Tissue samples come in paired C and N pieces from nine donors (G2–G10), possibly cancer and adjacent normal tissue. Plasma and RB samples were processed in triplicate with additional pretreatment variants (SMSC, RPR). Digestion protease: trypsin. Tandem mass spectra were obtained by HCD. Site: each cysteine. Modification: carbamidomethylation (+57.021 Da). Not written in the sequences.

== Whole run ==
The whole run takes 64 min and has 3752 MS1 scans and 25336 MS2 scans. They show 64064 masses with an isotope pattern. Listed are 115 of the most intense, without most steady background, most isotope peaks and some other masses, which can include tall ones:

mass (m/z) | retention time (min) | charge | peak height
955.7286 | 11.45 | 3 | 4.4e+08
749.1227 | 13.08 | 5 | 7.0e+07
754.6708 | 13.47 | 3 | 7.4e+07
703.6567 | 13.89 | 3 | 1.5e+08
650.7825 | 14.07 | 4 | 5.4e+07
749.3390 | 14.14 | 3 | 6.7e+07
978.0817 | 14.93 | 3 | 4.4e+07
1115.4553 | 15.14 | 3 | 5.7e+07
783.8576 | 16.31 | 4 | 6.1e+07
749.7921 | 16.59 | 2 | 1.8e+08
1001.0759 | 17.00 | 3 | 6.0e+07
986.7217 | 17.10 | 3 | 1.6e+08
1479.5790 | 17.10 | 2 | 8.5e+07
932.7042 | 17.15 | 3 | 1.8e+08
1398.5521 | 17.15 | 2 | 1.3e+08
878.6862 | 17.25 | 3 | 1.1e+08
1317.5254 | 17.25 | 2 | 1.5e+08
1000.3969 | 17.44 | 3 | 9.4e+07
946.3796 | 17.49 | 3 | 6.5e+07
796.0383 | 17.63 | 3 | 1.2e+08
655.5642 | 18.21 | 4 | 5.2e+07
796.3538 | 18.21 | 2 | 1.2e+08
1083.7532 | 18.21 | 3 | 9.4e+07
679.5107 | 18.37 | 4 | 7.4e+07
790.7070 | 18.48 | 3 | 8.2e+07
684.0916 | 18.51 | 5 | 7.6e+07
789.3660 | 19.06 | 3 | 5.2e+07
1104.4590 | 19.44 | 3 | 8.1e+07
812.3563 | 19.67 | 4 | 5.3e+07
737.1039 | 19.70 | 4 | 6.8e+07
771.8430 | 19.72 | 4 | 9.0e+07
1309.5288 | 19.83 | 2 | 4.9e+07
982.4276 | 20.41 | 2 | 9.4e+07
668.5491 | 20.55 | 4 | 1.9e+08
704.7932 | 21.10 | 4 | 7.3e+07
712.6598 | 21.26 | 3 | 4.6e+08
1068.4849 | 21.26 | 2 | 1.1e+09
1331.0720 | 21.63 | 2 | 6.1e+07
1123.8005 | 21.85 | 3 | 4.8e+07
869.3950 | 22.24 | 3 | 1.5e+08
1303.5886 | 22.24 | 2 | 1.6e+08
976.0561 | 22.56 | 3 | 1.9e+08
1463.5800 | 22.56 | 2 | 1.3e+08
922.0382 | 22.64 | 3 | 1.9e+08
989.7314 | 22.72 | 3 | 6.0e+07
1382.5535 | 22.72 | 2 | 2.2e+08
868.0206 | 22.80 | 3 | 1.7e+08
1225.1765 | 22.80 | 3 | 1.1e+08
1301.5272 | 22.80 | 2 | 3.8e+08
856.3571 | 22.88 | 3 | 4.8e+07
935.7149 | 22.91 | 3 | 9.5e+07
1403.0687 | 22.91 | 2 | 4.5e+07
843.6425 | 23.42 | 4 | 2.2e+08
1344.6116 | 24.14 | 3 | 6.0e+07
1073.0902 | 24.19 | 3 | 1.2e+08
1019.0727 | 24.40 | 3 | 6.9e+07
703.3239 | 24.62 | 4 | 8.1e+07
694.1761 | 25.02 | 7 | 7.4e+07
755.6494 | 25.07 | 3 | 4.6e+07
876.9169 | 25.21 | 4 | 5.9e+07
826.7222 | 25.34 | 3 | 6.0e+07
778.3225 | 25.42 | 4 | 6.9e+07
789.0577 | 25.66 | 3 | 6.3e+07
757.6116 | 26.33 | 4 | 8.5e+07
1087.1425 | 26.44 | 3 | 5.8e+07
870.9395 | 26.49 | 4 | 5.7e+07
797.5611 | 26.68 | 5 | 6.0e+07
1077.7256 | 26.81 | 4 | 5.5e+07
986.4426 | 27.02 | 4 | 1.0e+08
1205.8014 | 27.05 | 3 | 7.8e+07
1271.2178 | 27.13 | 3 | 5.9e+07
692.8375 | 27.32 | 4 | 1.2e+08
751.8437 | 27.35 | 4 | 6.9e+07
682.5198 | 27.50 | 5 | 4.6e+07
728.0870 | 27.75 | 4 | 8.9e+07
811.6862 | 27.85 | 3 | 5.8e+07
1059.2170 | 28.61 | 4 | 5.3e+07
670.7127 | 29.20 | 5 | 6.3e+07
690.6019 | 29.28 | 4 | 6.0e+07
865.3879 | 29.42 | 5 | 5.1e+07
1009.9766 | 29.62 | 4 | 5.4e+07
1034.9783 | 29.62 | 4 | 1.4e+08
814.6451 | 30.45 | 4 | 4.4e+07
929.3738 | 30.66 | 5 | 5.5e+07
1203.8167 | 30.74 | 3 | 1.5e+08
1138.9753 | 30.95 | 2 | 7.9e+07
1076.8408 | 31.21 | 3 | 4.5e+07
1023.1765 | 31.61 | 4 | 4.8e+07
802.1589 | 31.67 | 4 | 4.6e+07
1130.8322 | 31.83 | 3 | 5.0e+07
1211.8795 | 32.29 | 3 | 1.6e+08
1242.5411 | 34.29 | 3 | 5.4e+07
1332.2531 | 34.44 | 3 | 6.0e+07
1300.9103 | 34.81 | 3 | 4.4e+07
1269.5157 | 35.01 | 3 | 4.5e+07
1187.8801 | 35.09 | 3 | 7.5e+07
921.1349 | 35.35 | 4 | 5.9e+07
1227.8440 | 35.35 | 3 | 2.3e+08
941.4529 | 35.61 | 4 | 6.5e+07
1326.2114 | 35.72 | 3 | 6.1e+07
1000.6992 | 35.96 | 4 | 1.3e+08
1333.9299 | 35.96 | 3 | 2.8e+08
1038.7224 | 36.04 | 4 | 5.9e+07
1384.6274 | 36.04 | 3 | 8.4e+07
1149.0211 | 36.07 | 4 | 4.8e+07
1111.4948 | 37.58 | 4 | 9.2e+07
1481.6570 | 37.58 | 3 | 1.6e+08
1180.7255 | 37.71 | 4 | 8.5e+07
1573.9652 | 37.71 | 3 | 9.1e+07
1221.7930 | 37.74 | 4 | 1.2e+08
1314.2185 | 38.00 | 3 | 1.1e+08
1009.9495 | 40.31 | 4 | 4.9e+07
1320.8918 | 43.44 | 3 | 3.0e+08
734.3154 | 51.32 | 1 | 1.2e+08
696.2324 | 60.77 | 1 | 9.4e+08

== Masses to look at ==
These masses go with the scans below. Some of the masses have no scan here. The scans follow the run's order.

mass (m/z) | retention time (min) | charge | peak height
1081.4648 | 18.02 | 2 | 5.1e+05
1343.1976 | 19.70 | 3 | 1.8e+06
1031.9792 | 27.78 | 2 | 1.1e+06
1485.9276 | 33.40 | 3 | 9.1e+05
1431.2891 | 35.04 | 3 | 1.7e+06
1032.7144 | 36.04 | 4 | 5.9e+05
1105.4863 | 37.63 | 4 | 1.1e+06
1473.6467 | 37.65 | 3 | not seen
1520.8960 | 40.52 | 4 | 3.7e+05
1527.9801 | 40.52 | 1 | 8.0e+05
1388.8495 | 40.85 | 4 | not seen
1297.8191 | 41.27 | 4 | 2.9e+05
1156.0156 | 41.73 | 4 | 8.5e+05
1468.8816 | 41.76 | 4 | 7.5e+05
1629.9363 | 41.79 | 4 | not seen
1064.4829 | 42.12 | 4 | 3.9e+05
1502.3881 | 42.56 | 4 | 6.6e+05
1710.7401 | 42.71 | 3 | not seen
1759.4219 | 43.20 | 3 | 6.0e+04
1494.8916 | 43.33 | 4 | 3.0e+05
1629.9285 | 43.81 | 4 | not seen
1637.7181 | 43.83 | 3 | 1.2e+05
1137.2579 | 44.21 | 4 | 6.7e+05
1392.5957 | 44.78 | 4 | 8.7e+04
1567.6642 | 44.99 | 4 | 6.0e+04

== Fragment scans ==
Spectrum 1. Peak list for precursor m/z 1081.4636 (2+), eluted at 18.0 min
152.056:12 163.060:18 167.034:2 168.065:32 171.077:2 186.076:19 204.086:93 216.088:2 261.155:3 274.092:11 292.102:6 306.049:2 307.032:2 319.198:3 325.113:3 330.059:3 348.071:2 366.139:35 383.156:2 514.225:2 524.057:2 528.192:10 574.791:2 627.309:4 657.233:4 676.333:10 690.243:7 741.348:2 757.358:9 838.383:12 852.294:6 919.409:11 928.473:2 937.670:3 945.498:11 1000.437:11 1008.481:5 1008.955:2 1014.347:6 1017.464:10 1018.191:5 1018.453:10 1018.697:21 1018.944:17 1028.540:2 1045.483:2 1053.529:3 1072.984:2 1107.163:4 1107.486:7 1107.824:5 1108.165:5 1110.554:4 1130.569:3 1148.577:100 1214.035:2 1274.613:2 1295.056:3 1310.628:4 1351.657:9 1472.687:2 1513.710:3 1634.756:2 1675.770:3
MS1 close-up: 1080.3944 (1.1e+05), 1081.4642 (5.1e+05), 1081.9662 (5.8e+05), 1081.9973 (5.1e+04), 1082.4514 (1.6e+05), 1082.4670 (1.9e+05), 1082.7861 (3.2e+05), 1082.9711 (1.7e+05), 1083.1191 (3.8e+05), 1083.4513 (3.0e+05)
ID: DAVNNITAK with an N-glycan of about 1216 Da, composition not settled
Conf.: 90%
Next best: none in contention
Fragment ions: y(3) +TAK (319.198) | b(5) (514.225) | b(6) +I (627.309) | b(4)-NH3 (383.156) | ox HexNAc-2H2O (168.065) | ox HexNAc-H2O (186.076) | ox HexNAc (204.086) | ox HexHexNAc (366.139) | ox Hex2HexNAc (528.192) | Y1++ (574.791) | Y2++ (676.333) | Y3++ (757.358) | Y4++ (838.383) | Y5++ (919.409) | Y0 (945.498) | Y1 (1148.577) | Y2 (1351.657) | Y3 (1513.710) | Y4 (1675.770)

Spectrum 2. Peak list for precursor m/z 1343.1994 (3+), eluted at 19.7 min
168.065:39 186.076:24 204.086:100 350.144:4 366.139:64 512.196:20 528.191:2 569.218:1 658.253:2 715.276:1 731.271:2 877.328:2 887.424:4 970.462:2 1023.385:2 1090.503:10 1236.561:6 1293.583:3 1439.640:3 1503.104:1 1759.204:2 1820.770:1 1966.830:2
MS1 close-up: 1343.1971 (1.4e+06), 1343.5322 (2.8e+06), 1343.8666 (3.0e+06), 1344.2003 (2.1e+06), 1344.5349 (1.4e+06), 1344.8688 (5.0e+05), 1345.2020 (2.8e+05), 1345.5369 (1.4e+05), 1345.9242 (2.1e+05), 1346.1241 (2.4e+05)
ID: no reliable match

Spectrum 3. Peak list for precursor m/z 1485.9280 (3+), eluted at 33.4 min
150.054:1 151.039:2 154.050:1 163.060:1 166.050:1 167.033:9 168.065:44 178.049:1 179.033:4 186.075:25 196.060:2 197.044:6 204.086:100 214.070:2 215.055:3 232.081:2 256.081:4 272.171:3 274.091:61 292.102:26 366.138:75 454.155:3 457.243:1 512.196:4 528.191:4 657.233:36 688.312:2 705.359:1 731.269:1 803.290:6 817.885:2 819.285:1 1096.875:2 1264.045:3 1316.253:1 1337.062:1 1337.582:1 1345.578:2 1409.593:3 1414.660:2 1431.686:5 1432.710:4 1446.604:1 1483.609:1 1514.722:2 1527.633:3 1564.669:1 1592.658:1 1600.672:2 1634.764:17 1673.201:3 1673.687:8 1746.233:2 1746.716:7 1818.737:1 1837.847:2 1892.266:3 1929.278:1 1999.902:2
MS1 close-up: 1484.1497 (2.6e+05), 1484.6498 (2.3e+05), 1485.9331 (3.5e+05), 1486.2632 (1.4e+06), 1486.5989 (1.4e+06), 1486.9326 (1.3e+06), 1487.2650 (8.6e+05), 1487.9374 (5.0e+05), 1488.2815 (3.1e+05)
ID: no reliable match

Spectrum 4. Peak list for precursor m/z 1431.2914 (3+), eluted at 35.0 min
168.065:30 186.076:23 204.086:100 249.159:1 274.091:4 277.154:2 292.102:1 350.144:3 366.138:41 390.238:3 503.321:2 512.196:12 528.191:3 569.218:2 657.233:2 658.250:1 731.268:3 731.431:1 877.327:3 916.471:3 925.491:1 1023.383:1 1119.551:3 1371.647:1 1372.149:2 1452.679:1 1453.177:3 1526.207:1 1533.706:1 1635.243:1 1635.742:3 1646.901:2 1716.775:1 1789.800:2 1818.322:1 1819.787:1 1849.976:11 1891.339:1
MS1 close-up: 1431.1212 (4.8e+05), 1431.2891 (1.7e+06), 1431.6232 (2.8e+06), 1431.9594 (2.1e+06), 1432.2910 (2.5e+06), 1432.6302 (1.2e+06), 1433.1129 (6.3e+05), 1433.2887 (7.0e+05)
ID: YIIILDPAISGNETK carrying about 2645 Da of N-glycan of unsettled composition
Conf.: 90%
Next best: none in contention
Fragment ions: y(9) (916.471) | b(2) +YI (277.154) | b(3) +I (390.238) | b(4) +I (503.321) | b(6) +LD (731.431) | a(2) (249.159) | ox HexNAc-2H2O (168.065) | ox HexNAc-H2O (186.076) | ox HexNAc (204.086) | ox HexHexNAc (366.138) | ox HexHexNAcFuc (512.196) | ox Hex2HexNAc (528.191) | Y1++ (925.491) | Y0 (1646.901) | Y1 (1849.976)

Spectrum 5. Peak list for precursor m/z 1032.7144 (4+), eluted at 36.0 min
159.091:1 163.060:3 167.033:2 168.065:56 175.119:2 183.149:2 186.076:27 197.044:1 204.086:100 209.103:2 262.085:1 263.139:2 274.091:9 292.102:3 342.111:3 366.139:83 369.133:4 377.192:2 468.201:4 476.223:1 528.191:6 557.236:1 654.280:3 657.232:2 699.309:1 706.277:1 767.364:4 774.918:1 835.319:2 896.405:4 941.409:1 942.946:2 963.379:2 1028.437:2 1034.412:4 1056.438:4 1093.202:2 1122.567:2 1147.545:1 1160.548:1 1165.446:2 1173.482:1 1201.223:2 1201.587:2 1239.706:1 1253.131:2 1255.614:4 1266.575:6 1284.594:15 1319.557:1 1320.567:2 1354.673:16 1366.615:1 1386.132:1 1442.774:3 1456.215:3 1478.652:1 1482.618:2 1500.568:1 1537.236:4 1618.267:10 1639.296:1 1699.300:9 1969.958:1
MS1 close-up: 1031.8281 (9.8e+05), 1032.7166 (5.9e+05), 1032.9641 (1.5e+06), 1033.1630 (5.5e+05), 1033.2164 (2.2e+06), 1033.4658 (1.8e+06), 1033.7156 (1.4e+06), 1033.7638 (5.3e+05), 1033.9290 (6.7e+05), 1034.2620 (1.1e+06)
ID: AHCVWLECPIPDAPVVTNVTVK with an N-glycan of about 1623 Da, composition not settled
Conf.: 90%
Next best: none in contention
Fragment ions: b(2) +AH (209.103) | b(3) +C (369.133) | b(4) +V (468.201) | b(5) +W (654.280) | b(6) +L (767.364) | b(7) +E (896.405) | b(8) +C (1056.438) | b(10) +PI (1266.575) | b(12) +PD (1478.652) | a(8) (1028.437) | ox HexNAc-2H2O (168.065) | ox HexNAc-H2O (186.076) | ox HexNAc (204.086) | ox HexHexNAc (366.139) | ox Hex2HexNAc (528.191) | Y0++ (1253.131) | Y1++ (1354.673) | Y2++ (1456.215) | Y3++ (1537.236) | Y4++ (1618.267) | Y5++ (1699.300) | immonium W (159.091)

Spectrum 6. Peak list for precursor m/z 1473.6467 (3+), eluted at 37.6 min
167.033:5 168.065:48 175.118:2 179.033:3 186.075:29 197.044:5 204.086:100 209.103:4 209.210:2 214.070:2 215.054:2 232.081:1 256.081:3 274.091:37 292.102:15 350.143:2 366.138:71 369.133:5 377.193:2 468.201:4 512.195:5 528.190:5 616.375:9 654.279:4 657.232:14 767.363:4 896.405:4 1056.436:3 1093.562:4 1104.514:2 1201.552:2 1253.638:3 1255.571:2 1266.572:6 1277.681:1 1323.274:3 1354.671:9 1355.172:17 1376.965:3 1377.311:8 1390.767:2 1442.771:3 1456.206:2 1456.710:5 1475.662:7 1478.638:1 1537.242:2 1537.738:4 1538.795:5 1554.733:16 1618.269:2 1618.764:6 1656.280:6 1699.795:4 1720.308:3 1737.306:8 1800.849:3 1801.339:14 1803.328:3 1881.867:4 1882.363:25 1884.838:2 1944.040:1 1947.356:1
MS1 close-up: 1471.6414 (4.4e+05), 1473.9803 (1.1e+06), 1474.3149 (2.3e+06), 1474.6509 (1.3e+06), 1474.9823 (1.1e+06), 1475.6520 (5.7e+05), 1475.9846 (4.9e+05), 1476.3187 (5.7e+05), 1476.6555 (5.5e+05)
ID: AHCVWLECPIPDAPVVTNVTVK with an N-glycan of about 1914 Da, composition not settled
Conf.: 90%
Next best: none in contention
Fragment ions: b(2) +AH (209.103) | b(3) +C (369.133) | b(4) +V (468.201) | b(5) +W (654.279) | b(6) +L (767.363) | b(7) +E (896.405) | b(8) +C (1056.436) | b(10) +PI (1266.572) | b(12) +PD (1478.638) | ox HexNAc-2H2O (168.065) | ox HexNAc-H2O (186.075) | ox HexNAc (204.086) | ox NeuAc-H2O (274.091) | ox NeuAc (292.102) | ox HexHexNAc (366.138) | ox Hex2HexNAc (528.190) | ox HexHexNAcNeuAc (657.232) | Y1++ (1354.671) | Y2++ (1456.206) | Y3++ (1537.242) | Y4++ (1618.269) | Y1++ M+1 (1355.172) | Y2++ M+1 (1456.710) | Y3++ M+1 (1537.738) | Y4++ M+1 (1618.764)

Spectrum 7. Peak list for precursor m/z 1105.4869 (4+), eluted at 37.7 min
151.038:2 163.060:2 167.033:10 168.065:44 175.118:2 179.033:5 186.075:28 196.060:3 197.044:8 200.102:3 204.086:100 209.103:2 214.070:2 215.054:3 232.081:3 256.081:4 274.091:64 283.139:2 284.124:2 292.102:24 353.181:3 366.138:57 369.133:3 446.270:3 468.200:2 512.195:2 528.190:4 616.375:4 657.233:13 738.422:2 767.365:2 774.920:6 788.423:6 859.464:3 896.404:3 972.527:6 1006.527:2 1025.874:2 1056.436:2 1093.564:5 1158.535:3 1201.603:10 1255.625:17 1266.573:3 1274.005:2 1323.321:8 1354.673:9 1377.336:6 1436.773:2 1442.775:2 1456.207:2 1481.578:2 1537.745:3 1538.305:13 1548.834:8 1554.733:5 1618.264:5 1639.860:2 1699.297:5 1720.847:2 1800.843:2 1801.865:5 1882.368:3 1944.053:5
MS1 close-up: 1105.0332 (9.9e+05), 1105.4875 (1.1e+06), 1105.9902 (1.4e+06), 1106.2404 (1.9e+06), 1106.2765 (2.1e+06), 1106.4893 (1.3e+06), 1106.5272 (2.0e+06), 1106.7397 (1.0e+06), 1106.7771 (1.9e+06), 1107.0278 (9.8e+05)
ID: AHCVWLECPIPDAPVVTNVTVK plus an N-glycan near 1914 Da; its composition is open
Conf.: 90%
Next best: none in contention
Fragment ions: b(2) +AH (209.103) | b(3) +C (369.133) | b(4) +V (468.200) | b(6) +WL (767.365) | b(7) +E (896.404) | b(8) +C (1056.436) | b(10) +PI (1266.573) | ox HexNAc-2H2O (168.065) | ox HexNAc-H2O (186.075) | ox HexNAc (204.086) | ox NeuAc-H2O (274.091) | ox NeuAc (292.102) | ox HexHexNAc (366.138) | ox Hex2HexNAc (528.190) | ox HexHexNAcNeuAc (657.233) | Y1++ (1354.673) | Y2++ (1456.207) | Y4++ (1618.264) | Y5++ (1699.297) | int(PDA) (284.124)

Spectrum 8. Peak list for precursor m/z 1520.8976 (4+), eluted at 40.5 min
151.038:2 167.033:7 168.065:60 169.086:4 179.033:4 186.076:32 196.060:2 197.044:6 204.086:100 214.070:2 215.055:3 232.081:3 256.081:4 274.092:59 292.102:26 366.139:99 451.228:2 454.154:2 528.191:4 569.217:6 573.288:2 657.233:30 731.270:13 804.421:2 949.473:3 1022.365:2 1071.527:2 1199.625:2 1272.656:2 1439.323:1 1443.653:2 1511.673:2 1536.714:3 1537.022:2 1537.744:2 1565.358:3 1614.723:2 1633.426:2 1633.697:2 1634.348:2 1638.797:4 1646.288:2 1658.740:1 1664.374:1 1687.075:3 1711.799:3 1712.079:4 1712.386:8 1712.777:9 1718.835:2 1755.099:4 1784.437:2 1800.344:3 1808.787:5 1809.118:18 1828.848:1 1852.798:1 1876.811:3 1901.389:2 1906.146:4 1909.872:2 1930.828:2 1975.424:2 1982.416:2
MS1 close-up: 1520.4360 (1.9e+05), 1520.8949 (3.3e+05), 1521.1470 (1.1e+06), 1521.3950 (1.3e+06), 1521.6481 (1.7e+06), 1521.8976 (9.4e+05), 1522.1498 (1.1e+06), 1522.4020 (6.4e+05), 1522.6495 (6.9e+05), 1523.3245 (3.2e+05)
ID: no confident match

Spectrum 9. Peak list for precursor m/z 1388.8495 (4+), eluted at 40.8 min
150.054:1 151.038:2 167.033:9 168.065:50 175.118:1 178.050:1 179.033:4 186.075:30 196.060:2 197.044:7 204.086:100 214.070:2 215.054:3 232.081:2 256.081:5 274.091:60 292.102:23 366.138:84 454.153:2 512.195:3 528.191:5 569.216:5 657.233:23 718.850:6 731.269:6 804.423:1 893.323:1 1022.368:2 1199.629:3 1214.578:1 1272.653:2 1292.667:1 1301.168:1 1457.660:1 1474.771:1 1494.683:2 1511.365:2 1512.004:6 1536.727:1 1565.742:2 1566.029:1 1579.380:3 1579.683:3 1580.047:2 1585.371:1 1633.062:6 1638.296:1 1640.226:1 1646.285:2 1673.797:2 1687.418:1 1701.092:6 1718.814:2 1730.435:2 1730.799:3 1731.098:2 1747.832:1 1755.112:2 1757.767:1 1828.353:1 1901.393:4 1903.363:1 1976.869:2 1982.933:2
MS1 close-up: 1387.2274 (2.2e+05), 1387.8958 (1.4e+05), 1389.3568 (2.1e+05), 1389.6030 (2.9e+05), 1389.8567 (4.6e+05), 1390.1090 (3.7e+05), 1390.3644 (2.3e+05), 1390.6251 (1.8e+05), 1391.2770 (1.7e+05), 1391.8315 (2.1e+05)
ID: unknown

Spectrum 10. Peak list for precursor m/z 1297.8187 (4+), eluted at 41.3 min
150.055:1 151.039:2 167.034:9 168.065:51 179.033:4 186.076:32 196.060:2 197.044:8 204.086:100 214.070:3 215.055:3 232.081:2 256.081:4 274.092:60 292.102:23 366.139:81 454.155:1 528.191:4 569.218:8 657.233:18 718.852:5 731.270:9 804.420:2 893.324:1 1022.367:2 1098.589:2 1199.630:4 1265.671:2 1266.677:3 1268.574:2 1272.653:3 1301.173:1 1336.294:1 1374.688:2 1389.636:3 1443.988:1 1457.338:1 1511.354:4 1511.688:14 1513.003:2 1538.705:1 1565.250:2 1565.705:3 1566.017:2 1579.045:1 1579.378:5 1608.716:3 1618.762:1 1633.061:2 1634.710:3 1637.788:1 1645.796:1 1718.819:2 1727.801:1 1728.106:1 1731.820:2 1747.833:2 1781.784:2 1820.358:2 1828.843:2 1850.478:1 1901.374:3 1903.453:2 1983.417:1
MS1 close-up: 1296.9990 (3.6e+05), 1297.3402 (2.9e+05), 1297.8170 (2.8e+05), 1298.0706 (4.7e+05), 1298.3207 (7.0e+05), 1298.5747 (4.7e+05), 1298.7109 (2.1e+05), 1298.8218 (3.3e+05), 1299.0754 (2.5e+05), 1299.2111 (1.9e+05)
ID: none found

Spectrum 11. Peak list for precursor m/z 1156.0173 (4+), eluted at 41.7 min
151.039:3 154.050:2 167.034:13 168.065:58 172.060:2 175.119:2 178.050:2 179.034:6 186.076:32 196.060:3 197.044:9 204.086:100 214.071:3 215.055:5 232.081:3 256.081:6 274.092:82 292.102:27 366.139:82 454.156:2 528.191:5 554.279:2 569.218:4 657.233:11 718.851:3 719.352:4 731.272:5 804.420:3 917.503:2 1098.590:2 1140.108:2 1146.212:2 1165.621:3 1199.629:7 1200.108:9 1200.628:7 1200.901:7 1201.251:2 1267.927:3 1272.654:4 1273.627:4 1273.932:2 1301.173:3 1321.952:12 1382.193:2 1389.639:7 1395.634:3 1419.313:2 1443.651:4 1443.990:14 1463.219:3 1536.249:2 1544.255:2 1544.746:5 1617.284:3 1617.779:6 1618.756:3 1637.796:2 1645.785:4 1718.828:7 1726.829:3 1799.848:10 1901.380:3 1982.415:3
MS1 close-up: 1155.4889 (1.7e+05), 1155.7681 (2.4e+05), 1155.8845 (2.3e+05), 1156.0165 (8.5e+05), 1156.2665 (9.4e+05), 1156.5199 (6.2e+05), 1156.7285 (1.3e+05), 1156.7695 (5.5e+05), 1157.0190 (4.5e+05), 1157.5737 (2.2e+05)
ID: LGSFEGLVN(HexNAc5Hex6Fuc1NeuAc1)LTFIHLQHNR via the M+1 peak
Conf.: 90%
Next best: none in contention
Fragment ions: y(1) +R (175.119) | y(4) +QHN (554.279) | y(6) +HL (804.420) | y(7) +I (917.503) | y(9) +TF (1165.621) | ox HexNAc-2H2O (168.065) | ox HexNAc-H2O (186.076) | ox HexNAc (204.086) | ox NeuAc-H2O (274.092) | ox NeuAc (292.102) | ox HexHexNAc (366.139) | ox Hex2HexNAc (528.191) | ox HexHexNAcNeuAc (657.233) | Y1++ (1199.629) | Y1+Fuc++ (1272.654) | Y2++ (1301.173) | Y3++ (1382.193) | Y4++ (1463.219) | Y5++ (1544.255) | Y5++ M+1 (1544.746)

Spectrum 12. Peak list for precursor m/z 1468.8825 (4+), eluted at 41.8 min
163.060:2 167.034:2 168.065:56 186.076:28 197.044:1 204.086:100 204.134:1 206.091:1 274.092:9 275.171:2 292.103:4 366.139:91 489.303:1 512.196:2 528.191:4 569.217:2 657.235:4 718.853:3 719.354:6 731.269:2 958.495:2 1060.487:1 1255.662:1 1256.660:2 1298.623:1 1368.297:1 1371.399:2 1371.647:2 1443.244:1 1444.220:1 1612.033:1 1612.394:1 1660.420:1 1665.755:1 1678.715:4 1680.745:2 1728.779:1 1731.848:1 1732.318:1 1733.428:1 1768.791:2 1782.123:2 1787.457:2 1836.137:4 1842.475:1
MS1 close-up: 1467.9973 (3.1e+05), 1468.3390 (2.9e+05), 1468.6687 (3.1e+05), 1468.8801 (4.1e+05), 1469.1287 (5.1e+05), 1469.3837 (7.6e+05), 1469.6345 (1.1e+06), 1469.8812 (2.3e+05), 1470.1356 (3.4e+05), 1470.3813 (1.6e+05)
ID: unassigned

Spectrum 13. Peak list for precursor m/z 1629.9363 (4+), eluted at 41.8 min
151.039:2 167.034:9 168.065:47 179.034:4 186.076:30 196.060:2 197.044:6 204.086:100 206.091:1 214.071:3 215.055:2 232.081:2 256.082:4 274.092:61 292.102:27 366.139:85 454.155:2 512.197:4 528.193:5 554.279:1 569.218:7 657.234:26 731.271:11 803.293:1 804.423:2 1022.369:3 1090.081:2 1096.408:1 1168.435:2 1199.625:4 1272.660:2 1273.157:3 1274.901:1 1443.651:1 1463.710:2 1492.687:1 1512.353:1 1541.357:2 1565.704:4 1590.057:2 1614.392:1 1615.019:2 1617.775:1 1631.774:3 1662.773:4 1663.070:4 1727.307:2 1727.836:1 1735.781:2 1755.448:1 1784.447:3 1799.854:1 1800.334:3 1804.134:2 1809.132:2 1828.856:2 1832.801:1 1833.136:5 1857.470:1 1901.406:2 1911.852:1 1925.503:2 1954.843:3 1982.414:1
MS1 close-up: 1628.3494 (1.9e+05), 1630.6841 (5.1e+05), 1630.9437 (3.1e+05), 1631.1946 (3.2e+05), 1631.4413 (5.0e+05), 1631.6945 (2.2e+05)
ID: unidentified

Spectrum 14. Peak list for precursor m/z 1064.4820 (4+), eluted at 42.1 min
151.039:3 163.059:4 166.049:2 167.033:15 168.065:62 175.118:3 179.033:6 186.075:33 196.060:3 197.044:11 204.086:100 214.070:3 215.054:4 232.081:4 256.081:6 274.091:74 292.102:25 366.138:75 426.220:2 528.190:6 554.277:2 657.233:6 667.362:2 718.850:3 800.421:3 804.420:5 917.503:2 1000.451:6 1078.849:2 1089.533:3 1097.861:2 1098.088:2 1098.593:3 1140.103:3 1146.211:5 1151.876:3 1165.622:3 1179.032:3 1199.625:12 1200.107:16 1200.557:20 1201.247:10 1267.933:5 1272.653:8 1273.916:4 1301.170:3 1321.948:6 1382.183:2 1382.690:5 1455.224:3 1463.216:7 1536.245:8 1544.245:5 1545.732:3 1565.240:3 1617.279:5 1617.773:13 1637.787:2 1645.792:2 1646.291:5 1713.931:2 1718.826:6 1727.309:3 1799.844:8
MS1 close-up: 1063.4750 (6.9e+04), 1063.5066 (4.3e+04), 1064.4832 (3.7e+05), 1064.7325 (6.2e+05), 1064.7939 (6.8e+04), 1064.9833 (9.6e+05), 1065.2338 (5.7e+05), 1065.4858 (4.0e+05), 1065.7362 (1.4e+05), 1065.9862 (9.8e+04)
ID: LGSFEGLVN(HexNAc4Hex5Fuc1NeuAc1)LTFIHLQHNR
Conf.: 90%
Next best: none in contention
Fragment ions: y(1) +R (175.118) | y(3) +HN (426.220) | y(4) +Q (554.277) | y(5) +L (667.362) | y(6) +H (804.420) | y(7) +I (917.503) | y(9) +TF (1165.622) | ox HexNAc-2H2O (168.065) | ox HexNAc-H2O (186.075) | ox HexNAc (204.086) | ox NeuAc-H2O (274.091) | ox NeuAc (292.102) | ox HexHexNAc (366.138) | ox Hex2HexNAc (528.190) | ox HexHexNAcNeuAc (657.233) | Y0++ (1098.088) | Y1++ (1199.625) | Y1+Fuc++ (1272.653) | Y2++ (1301.170) | Y3++ (1382.183) | Y4++ (1463.216) | Y5++ (1544.245) | Y0++ M+1 (1098.593) | Y3++ M+1 (1382.690)

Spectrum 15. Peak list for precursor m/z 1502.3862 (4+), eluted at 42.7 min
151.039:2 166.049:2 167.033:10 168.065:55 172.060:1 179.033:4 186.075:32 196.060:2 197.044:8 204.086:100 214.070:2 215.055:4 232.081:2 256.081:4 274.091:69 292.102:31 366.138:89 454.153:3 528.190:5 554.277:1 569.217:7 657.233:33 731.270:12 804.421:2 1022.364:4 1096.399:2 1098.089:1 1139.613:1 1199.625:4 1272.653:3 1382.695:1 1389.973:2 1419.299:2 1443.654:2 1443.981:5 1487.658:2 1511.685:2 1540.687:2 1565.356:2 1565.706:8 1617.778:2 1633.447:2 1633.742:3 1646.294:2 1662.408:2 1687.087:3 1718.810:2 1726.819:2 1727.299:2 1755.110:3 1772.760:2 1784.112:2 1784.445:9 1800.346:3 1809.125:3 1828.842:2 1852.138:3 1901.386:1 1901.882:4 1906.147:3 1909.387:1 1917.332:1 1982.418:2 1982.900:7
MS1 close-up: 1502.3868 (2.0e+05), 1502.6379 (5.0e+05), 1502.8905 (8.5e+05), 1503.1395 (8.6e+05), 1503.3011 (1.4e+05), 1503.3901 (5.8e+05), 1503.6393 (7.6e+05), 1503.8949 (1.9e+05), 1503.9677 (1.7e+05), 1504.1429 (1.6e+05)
ID: unidentified

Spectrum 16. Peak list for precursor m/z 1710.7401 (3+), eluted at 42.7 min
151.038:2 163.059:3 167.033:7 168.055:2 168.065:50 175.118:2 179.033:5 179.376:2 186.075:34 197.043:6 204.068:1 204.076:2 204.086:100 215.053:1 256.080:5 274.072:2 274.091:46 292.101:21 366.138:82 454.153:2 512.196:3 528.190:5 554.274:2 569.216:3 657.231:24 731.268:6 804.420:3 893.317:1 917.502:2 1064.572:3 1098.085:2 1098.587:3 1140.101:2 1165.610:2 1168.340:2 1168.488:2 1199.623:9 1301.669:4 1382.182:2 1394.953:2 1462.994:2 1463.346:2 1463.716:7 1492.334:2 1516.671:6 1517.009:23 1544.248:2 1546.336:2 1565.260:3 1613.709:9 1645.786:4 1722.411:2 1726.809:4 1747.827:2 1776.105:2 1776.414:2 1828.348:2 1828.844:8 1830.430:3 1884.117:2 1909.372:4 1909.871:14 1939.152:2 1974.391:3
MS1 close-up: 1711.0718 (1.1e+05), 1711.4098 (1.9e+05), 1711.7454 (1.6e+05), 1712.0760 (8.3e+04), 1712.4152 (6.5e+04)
ID: LGSFEGLVNLTFIHLQHNR carrying about 2935 Da of N-glycan of unsettled composition
Conf.: 90%
Next best: none in contention
Fragment ions: y(1) +R (175.118) | y(4) +QHN (554.274) | y(6) +HL (804.420) | y(7) +I (917.502) | y(8) +F (1064.572) | y(9) +T (1165.610) | ox HexNAc-2H2O (168.065) | ox HexNAc-H2O (186.075) | ox HexNAc (204.086) | ox NeuAc-H2O (274.091) | ox NeuAc (292.101) | ox HexHexNAc (366.138) | ox Hex2HexNAc (528.190) | ox HexHexNAcNeuAc (657.231) | Y0++ (1098.085) | Y1++ (1199.623) | Y3++ (1382.182) | Y5++ (1544.248) | Y0++ M+1 (1098.587)

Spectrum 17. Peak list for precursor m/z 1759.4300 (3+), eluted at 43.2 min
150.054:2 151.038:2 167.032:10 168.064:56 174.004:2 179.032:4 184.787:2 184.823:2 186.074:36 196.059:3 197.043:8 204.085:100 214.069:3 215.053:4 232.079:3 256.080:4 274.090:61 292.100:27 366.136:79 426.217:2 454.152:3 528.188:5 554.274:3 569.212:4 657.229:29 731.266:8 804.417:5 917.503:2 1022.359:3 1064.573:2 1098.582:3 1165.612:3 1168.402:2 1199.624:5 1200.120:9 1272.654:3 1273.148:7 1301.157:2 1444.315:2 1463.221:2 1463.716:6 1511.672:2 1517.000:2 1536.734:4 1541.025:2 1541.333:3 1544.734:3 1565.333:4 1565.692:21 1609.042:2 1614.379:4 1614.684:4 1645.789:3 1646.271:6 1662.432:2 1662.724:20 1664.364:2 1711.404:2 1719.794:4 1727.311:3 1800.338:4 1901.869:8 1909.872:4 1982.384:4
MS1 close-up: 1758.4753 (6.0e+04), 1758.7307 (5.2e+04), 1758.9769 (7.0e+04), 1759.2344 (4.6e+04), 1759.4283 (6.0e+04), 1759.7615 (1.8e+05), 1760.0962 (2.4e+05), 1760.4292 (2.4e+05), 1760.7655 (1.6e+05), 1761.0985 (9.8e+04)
ID: LGSFEGLVN(HexNAc6Hex7Fuc1NeuAc2)LTFIHLQHNR
Conf.: 90%
Next best: none in contention
Fragment ions: y(3) +HNR (426.217) | y(4) +Q (554.274) | y(6) +HL (804.417) | y(7) +I (917.503) | y(8) +F (1064.573) | y(9) +T (1165.612) | ox HexNAc-2H2O (168.064) | ox HexNAc-H2O (186.074) | ox HexNAc (204.085) | ox NeuAc-H2O (274.090) | ox NeuAc (292.100) | ox HexHexNAc (366.136) | ox Hex2HexNAc (528.188) | ox HexHexNAcNeuAc (657.229) | Y1++ (1199.624) | Y1+Fuc++ (1272.654) | Y2++ (1301.157) | Y4++ (1463.221) | Y1++ M+1 (1200.120) | Y1+Fuc++ M+1 (1273.148) | Y4++ M+1 (1463.716)

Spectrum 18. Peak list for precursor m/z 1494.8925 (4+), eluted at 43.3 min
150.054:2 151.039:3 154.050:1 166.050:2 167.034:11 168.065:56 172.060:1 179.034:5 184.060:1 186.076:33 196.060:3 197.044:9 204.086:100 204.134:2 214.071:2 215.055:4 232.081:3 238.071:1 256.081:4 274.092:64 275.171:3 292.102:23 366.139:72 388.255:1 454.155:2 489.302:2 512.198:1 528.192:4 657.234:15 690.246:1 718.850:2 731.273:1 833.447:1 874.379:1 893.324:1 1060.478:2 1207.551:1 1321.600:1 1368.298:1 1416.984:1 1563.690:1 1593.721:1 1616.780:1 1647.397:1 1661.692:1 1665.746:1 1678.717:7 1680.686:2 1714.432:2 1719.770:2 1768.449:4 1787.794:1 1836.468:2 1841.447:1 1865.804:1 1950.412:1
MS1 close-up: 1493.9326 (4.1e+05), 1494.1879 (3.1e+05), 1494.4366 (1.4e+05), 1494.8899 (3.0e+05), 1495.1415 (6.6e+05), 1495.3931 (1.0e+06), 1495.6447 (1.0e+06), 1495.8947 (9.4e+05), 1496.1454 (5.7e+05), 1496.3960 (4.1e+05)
ID: KEEEPSSSSVFNQNDPWAPTVDFSDFINNETIAGK with an N-glycan of about 2077 Da, composition not settled
Conf.: 90%
Next best: none in contention
Fragment ions: y(2) +GK (204.134) | y(3) +A (275.171) | y(4) +I (388.255) | y(5) +T (489.302) | b(8) (874.379) | b(10) +SV (1060.478) | b(11) +F (1207.551) | b(12) +N (1321.600) | b(14) +QN (1563.690) | b(15) +D (1678.717) | b(15)-NH3 (1661.692) | ox HexNAc-2H2O (168.065) | ox HexNAc-H2O (186.076) | ox HexNAc (204.086) | ox HexHexNAc (366.139) | ox HexHexNAcFuc (512.198) | ox Hex2HexNAc (528.192) | Y1+++ (1368.298) | Y1+Fuc+++ (1416.984) | Y0++ (1950.412)

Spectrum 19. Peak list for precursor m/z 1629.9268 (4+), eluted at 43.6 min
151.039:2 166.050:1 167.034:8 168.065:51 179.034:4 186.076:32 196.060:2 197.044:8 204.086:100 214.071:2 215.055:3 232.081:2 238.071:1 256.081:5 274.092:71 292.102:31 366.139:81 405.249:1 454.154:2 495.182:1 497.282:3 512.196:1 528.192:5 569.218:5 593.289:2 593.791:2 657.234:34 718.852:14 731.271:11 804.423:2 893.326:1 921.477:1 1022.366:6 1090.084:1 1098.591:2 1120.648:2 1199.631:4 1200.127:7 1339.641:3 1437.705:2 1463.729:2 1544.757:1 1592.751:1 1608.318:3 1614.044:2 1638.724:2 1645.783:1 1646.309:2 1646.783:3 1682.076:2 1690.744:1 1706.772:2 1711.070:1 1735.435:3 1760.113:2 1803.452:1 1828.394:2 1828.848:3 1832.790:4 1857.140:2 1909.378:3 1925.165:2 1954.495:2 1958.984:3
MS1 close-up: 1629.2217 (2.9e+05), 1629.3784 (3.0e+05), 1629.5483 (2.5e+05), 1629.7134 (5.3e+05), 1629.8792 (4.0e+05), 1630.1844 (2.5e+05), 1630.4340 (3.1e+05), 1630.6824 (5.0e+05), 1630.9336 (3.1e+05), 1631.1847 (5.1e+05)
ID: none found

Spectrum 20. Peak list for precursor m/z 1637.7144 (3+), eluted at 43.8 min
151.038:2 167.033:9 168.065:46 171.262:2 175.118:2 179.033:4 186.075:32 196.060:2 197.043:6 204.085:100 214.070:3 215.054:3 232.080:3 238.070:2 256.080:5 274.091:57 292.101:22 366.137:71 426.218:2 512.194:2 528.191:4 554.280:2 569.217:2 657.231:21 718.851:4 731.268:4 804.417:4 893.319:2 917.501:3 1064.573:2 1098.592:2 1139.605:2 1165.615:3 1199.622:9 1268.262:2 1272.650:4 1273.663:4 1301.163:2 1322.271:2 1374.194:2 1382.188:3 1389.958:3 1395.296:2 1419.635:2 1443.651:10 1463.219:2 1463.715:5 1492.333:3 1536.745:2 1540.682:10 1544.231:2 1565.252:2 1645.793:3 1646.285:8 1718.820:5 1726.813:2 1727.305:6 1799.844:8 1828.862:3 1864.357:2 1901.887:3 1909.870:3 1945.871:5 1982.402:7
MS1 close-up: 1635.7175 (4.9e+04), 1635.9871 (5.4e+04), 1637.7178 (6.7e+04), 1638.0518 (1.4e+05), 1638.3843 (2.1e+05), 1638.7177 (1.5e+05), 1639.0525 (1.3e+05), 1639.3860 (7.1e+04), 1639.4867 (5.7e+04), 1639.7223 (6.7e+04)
ID: LGSFEGLVN(HexNAc5Hex6Fuc1NeuAc2)LTFIHLQHNR
Conf.: 90%
Next best: none in contention
Fragment ions: y(1) +R (175.118) | y(3) +HN (426.218) | y(4) +Q (554.280) | y(6) +HL (804.417) | y(7) +I (917.501) | y(8) +F (1064.573) | y(9) +T (1165.615) | ox HexNAc-2H2O (168.065) | ox HexNAc-H2O (186.075) | ox HexNAc (204.085) | ox NeuAc-H2O (274.091) | ox NeuAc (292.101) | ox HexHexNAc (366.137) | ox HexHexNAcFuc (512.194) | ox Hex2HexNAc (528.191) | ox HexHexNAcNeuAc (657.231) | Y1++ (1199.622) | Y1+Fuc++ (1272.650) | Y2++ (1301.163) | Y2+Fuc++ (1374.194) | Y3++ (1382.188) | Y4++ (1463.219) | Y5++ (1544.231) | Y4++ M+1 (1463.715)

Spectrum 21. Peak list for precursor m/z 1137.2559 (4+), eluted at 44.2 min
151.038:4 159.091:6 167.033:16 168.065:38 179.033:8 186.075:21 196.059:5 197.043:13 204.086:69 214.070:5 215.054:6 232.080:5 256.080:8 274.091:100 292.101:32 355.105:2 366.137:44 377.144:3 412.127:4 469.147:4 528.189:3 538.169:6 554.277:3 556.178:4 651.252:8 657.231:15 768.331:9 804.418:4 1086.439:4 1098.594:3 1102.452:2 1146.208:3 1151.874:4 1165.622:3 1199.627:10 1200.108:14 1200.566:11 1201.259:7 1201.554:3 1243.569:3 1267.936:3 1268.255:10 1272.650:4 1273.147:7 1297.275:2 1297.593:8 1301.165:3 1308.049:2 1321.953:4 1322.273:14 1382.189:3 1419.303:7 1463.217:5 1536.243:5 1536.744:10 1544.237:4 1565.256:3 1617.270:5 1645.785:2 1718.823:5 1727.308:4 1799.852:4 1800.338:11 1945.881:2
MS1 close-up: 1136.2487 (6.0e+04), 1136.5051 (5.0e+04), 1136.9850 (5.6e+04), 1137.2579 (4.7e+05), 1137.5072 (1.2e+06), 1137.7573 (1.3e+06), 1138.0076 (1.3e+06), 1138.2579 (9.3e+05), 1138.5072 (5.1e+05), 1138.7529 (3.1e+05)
ID: unidentified

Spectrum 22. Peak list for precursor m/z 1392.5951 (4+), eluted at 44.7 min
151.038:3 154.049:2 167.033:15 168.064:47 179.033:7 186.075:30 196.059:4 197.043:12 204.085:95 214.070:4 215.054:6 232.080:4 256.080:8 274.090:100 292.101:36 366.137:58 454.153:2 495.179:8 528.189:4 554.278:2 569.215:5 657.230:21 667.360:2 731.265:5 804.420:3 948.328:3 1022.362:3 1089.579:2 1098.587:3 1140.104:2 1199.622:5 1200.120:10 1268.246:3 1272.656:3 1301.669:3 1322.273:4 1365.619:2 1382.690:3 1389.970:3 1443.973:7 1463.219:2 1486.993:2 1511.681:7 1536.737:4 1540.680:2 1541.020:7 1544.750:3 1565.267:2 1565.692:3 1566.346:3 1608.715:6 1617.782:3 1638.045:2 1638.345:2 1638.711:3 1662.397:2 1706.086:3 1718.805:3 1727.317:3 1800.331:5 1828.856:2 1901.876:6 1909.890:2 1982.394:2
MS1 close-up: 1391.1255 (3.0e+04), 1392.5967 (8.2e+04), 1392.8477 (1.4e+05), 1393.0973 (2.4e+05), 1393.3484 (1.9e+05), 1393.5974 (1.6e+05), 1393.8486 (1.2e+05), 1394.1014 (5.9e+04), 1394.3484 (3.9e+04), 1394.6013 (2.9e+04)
ID: unassigned

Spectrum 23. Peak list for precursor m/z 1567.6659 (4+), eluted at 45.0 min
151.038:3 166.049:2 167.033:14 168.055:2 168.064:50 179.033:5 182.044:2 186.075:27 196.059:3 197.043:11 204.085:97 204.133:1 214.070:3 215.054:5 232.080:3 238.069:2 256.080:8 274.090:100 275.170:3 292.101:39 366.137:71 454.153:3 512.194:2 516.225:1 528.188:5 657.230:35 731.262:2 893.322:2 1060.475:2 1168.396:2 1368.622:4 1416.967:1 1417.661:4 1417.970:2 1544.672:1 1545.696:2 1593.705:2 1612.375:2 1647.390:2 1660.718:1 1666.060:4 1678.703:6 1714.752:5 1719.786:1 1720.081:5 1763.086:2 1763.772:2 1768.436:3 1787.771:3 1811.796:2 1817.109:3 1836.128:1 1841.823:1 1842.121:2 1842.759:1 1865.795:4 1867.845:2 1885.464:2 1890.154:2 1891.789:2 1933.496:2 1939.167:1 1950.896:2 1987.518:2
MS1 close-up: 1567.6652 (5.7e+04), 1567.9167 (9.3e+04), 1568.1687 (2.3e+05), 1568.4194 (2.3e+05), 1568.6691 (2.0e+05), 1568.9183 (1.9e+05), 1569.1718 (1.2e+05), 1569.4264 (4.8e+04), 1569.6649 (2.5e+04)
ID: unassigned

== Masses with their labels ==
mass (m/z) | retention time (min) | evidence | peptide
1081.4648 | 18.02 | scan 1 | DAVNNITAK, glycosylated (about 1216 Da of glycan, composition uncertain)
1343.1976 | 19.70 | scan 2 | unknown
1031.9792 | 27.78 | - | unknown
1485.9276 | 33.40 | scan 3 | unknown
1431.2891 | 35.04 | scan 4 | YIIILDPAISGNETK with an N-glycan of about 2645 Da, composition not settled
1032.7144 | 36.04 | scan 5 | AHCVWLECPIPDAPVVTNVTVK, glycosylated (about 1623 Da of glycan, composition uncertain)
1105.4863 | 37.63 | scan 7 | AHCVWLECPIPDAPVVTNVTVK carrying about 1914 Da of N-glycan of unsettled composition
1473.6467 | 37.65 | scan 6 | AHCVWLECPIPDAPVVTNVTVK with an N-glycan of about 1914 Da, composition not settled
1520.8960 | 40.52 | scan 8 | unknown
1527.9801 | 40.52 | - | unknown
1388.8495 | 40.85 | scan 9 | unknown
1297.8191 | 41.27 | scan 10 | unknown
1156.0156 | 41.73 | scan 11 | LGSFEGLVN(HexNAc5Hex6Fuc1NeuAc1)LTFIHLQHNR via the M+1 peak
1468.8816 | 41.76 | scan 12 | unknown
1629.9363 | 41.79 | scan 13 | unknown
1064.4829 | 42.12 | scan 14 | LGSFEGLVN(HexNAc4Hex5Fuc1NeuAc1)LTFIHLQHNR
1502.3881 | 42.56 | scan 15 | unknown
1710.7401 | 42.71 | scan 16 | LGSFEGLVNLTFIHLQHNR with an N-glycan of about 2935 Da, composition not settled
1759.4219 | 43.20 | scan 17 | LGSFEGLVN(HexNAc6Hex7Fuc1NeuAc2)LTFIHLQHNR
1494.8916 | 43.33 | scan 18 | KEEEPSSSSVFNQNDPWAPTVDFSDFINNETIAGK plus an N-glycan near 2077 Da; its composition is open
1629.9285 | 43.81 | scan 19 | unknown
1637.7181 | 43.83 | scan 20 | LGSFEGLVN(HexNAc5Hex6Fuc1NeuAc2)LTFIHLQHNR
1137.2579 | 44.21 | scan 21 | unknown
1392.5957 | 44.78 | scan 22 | unknown
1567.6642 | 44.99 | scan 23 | unknown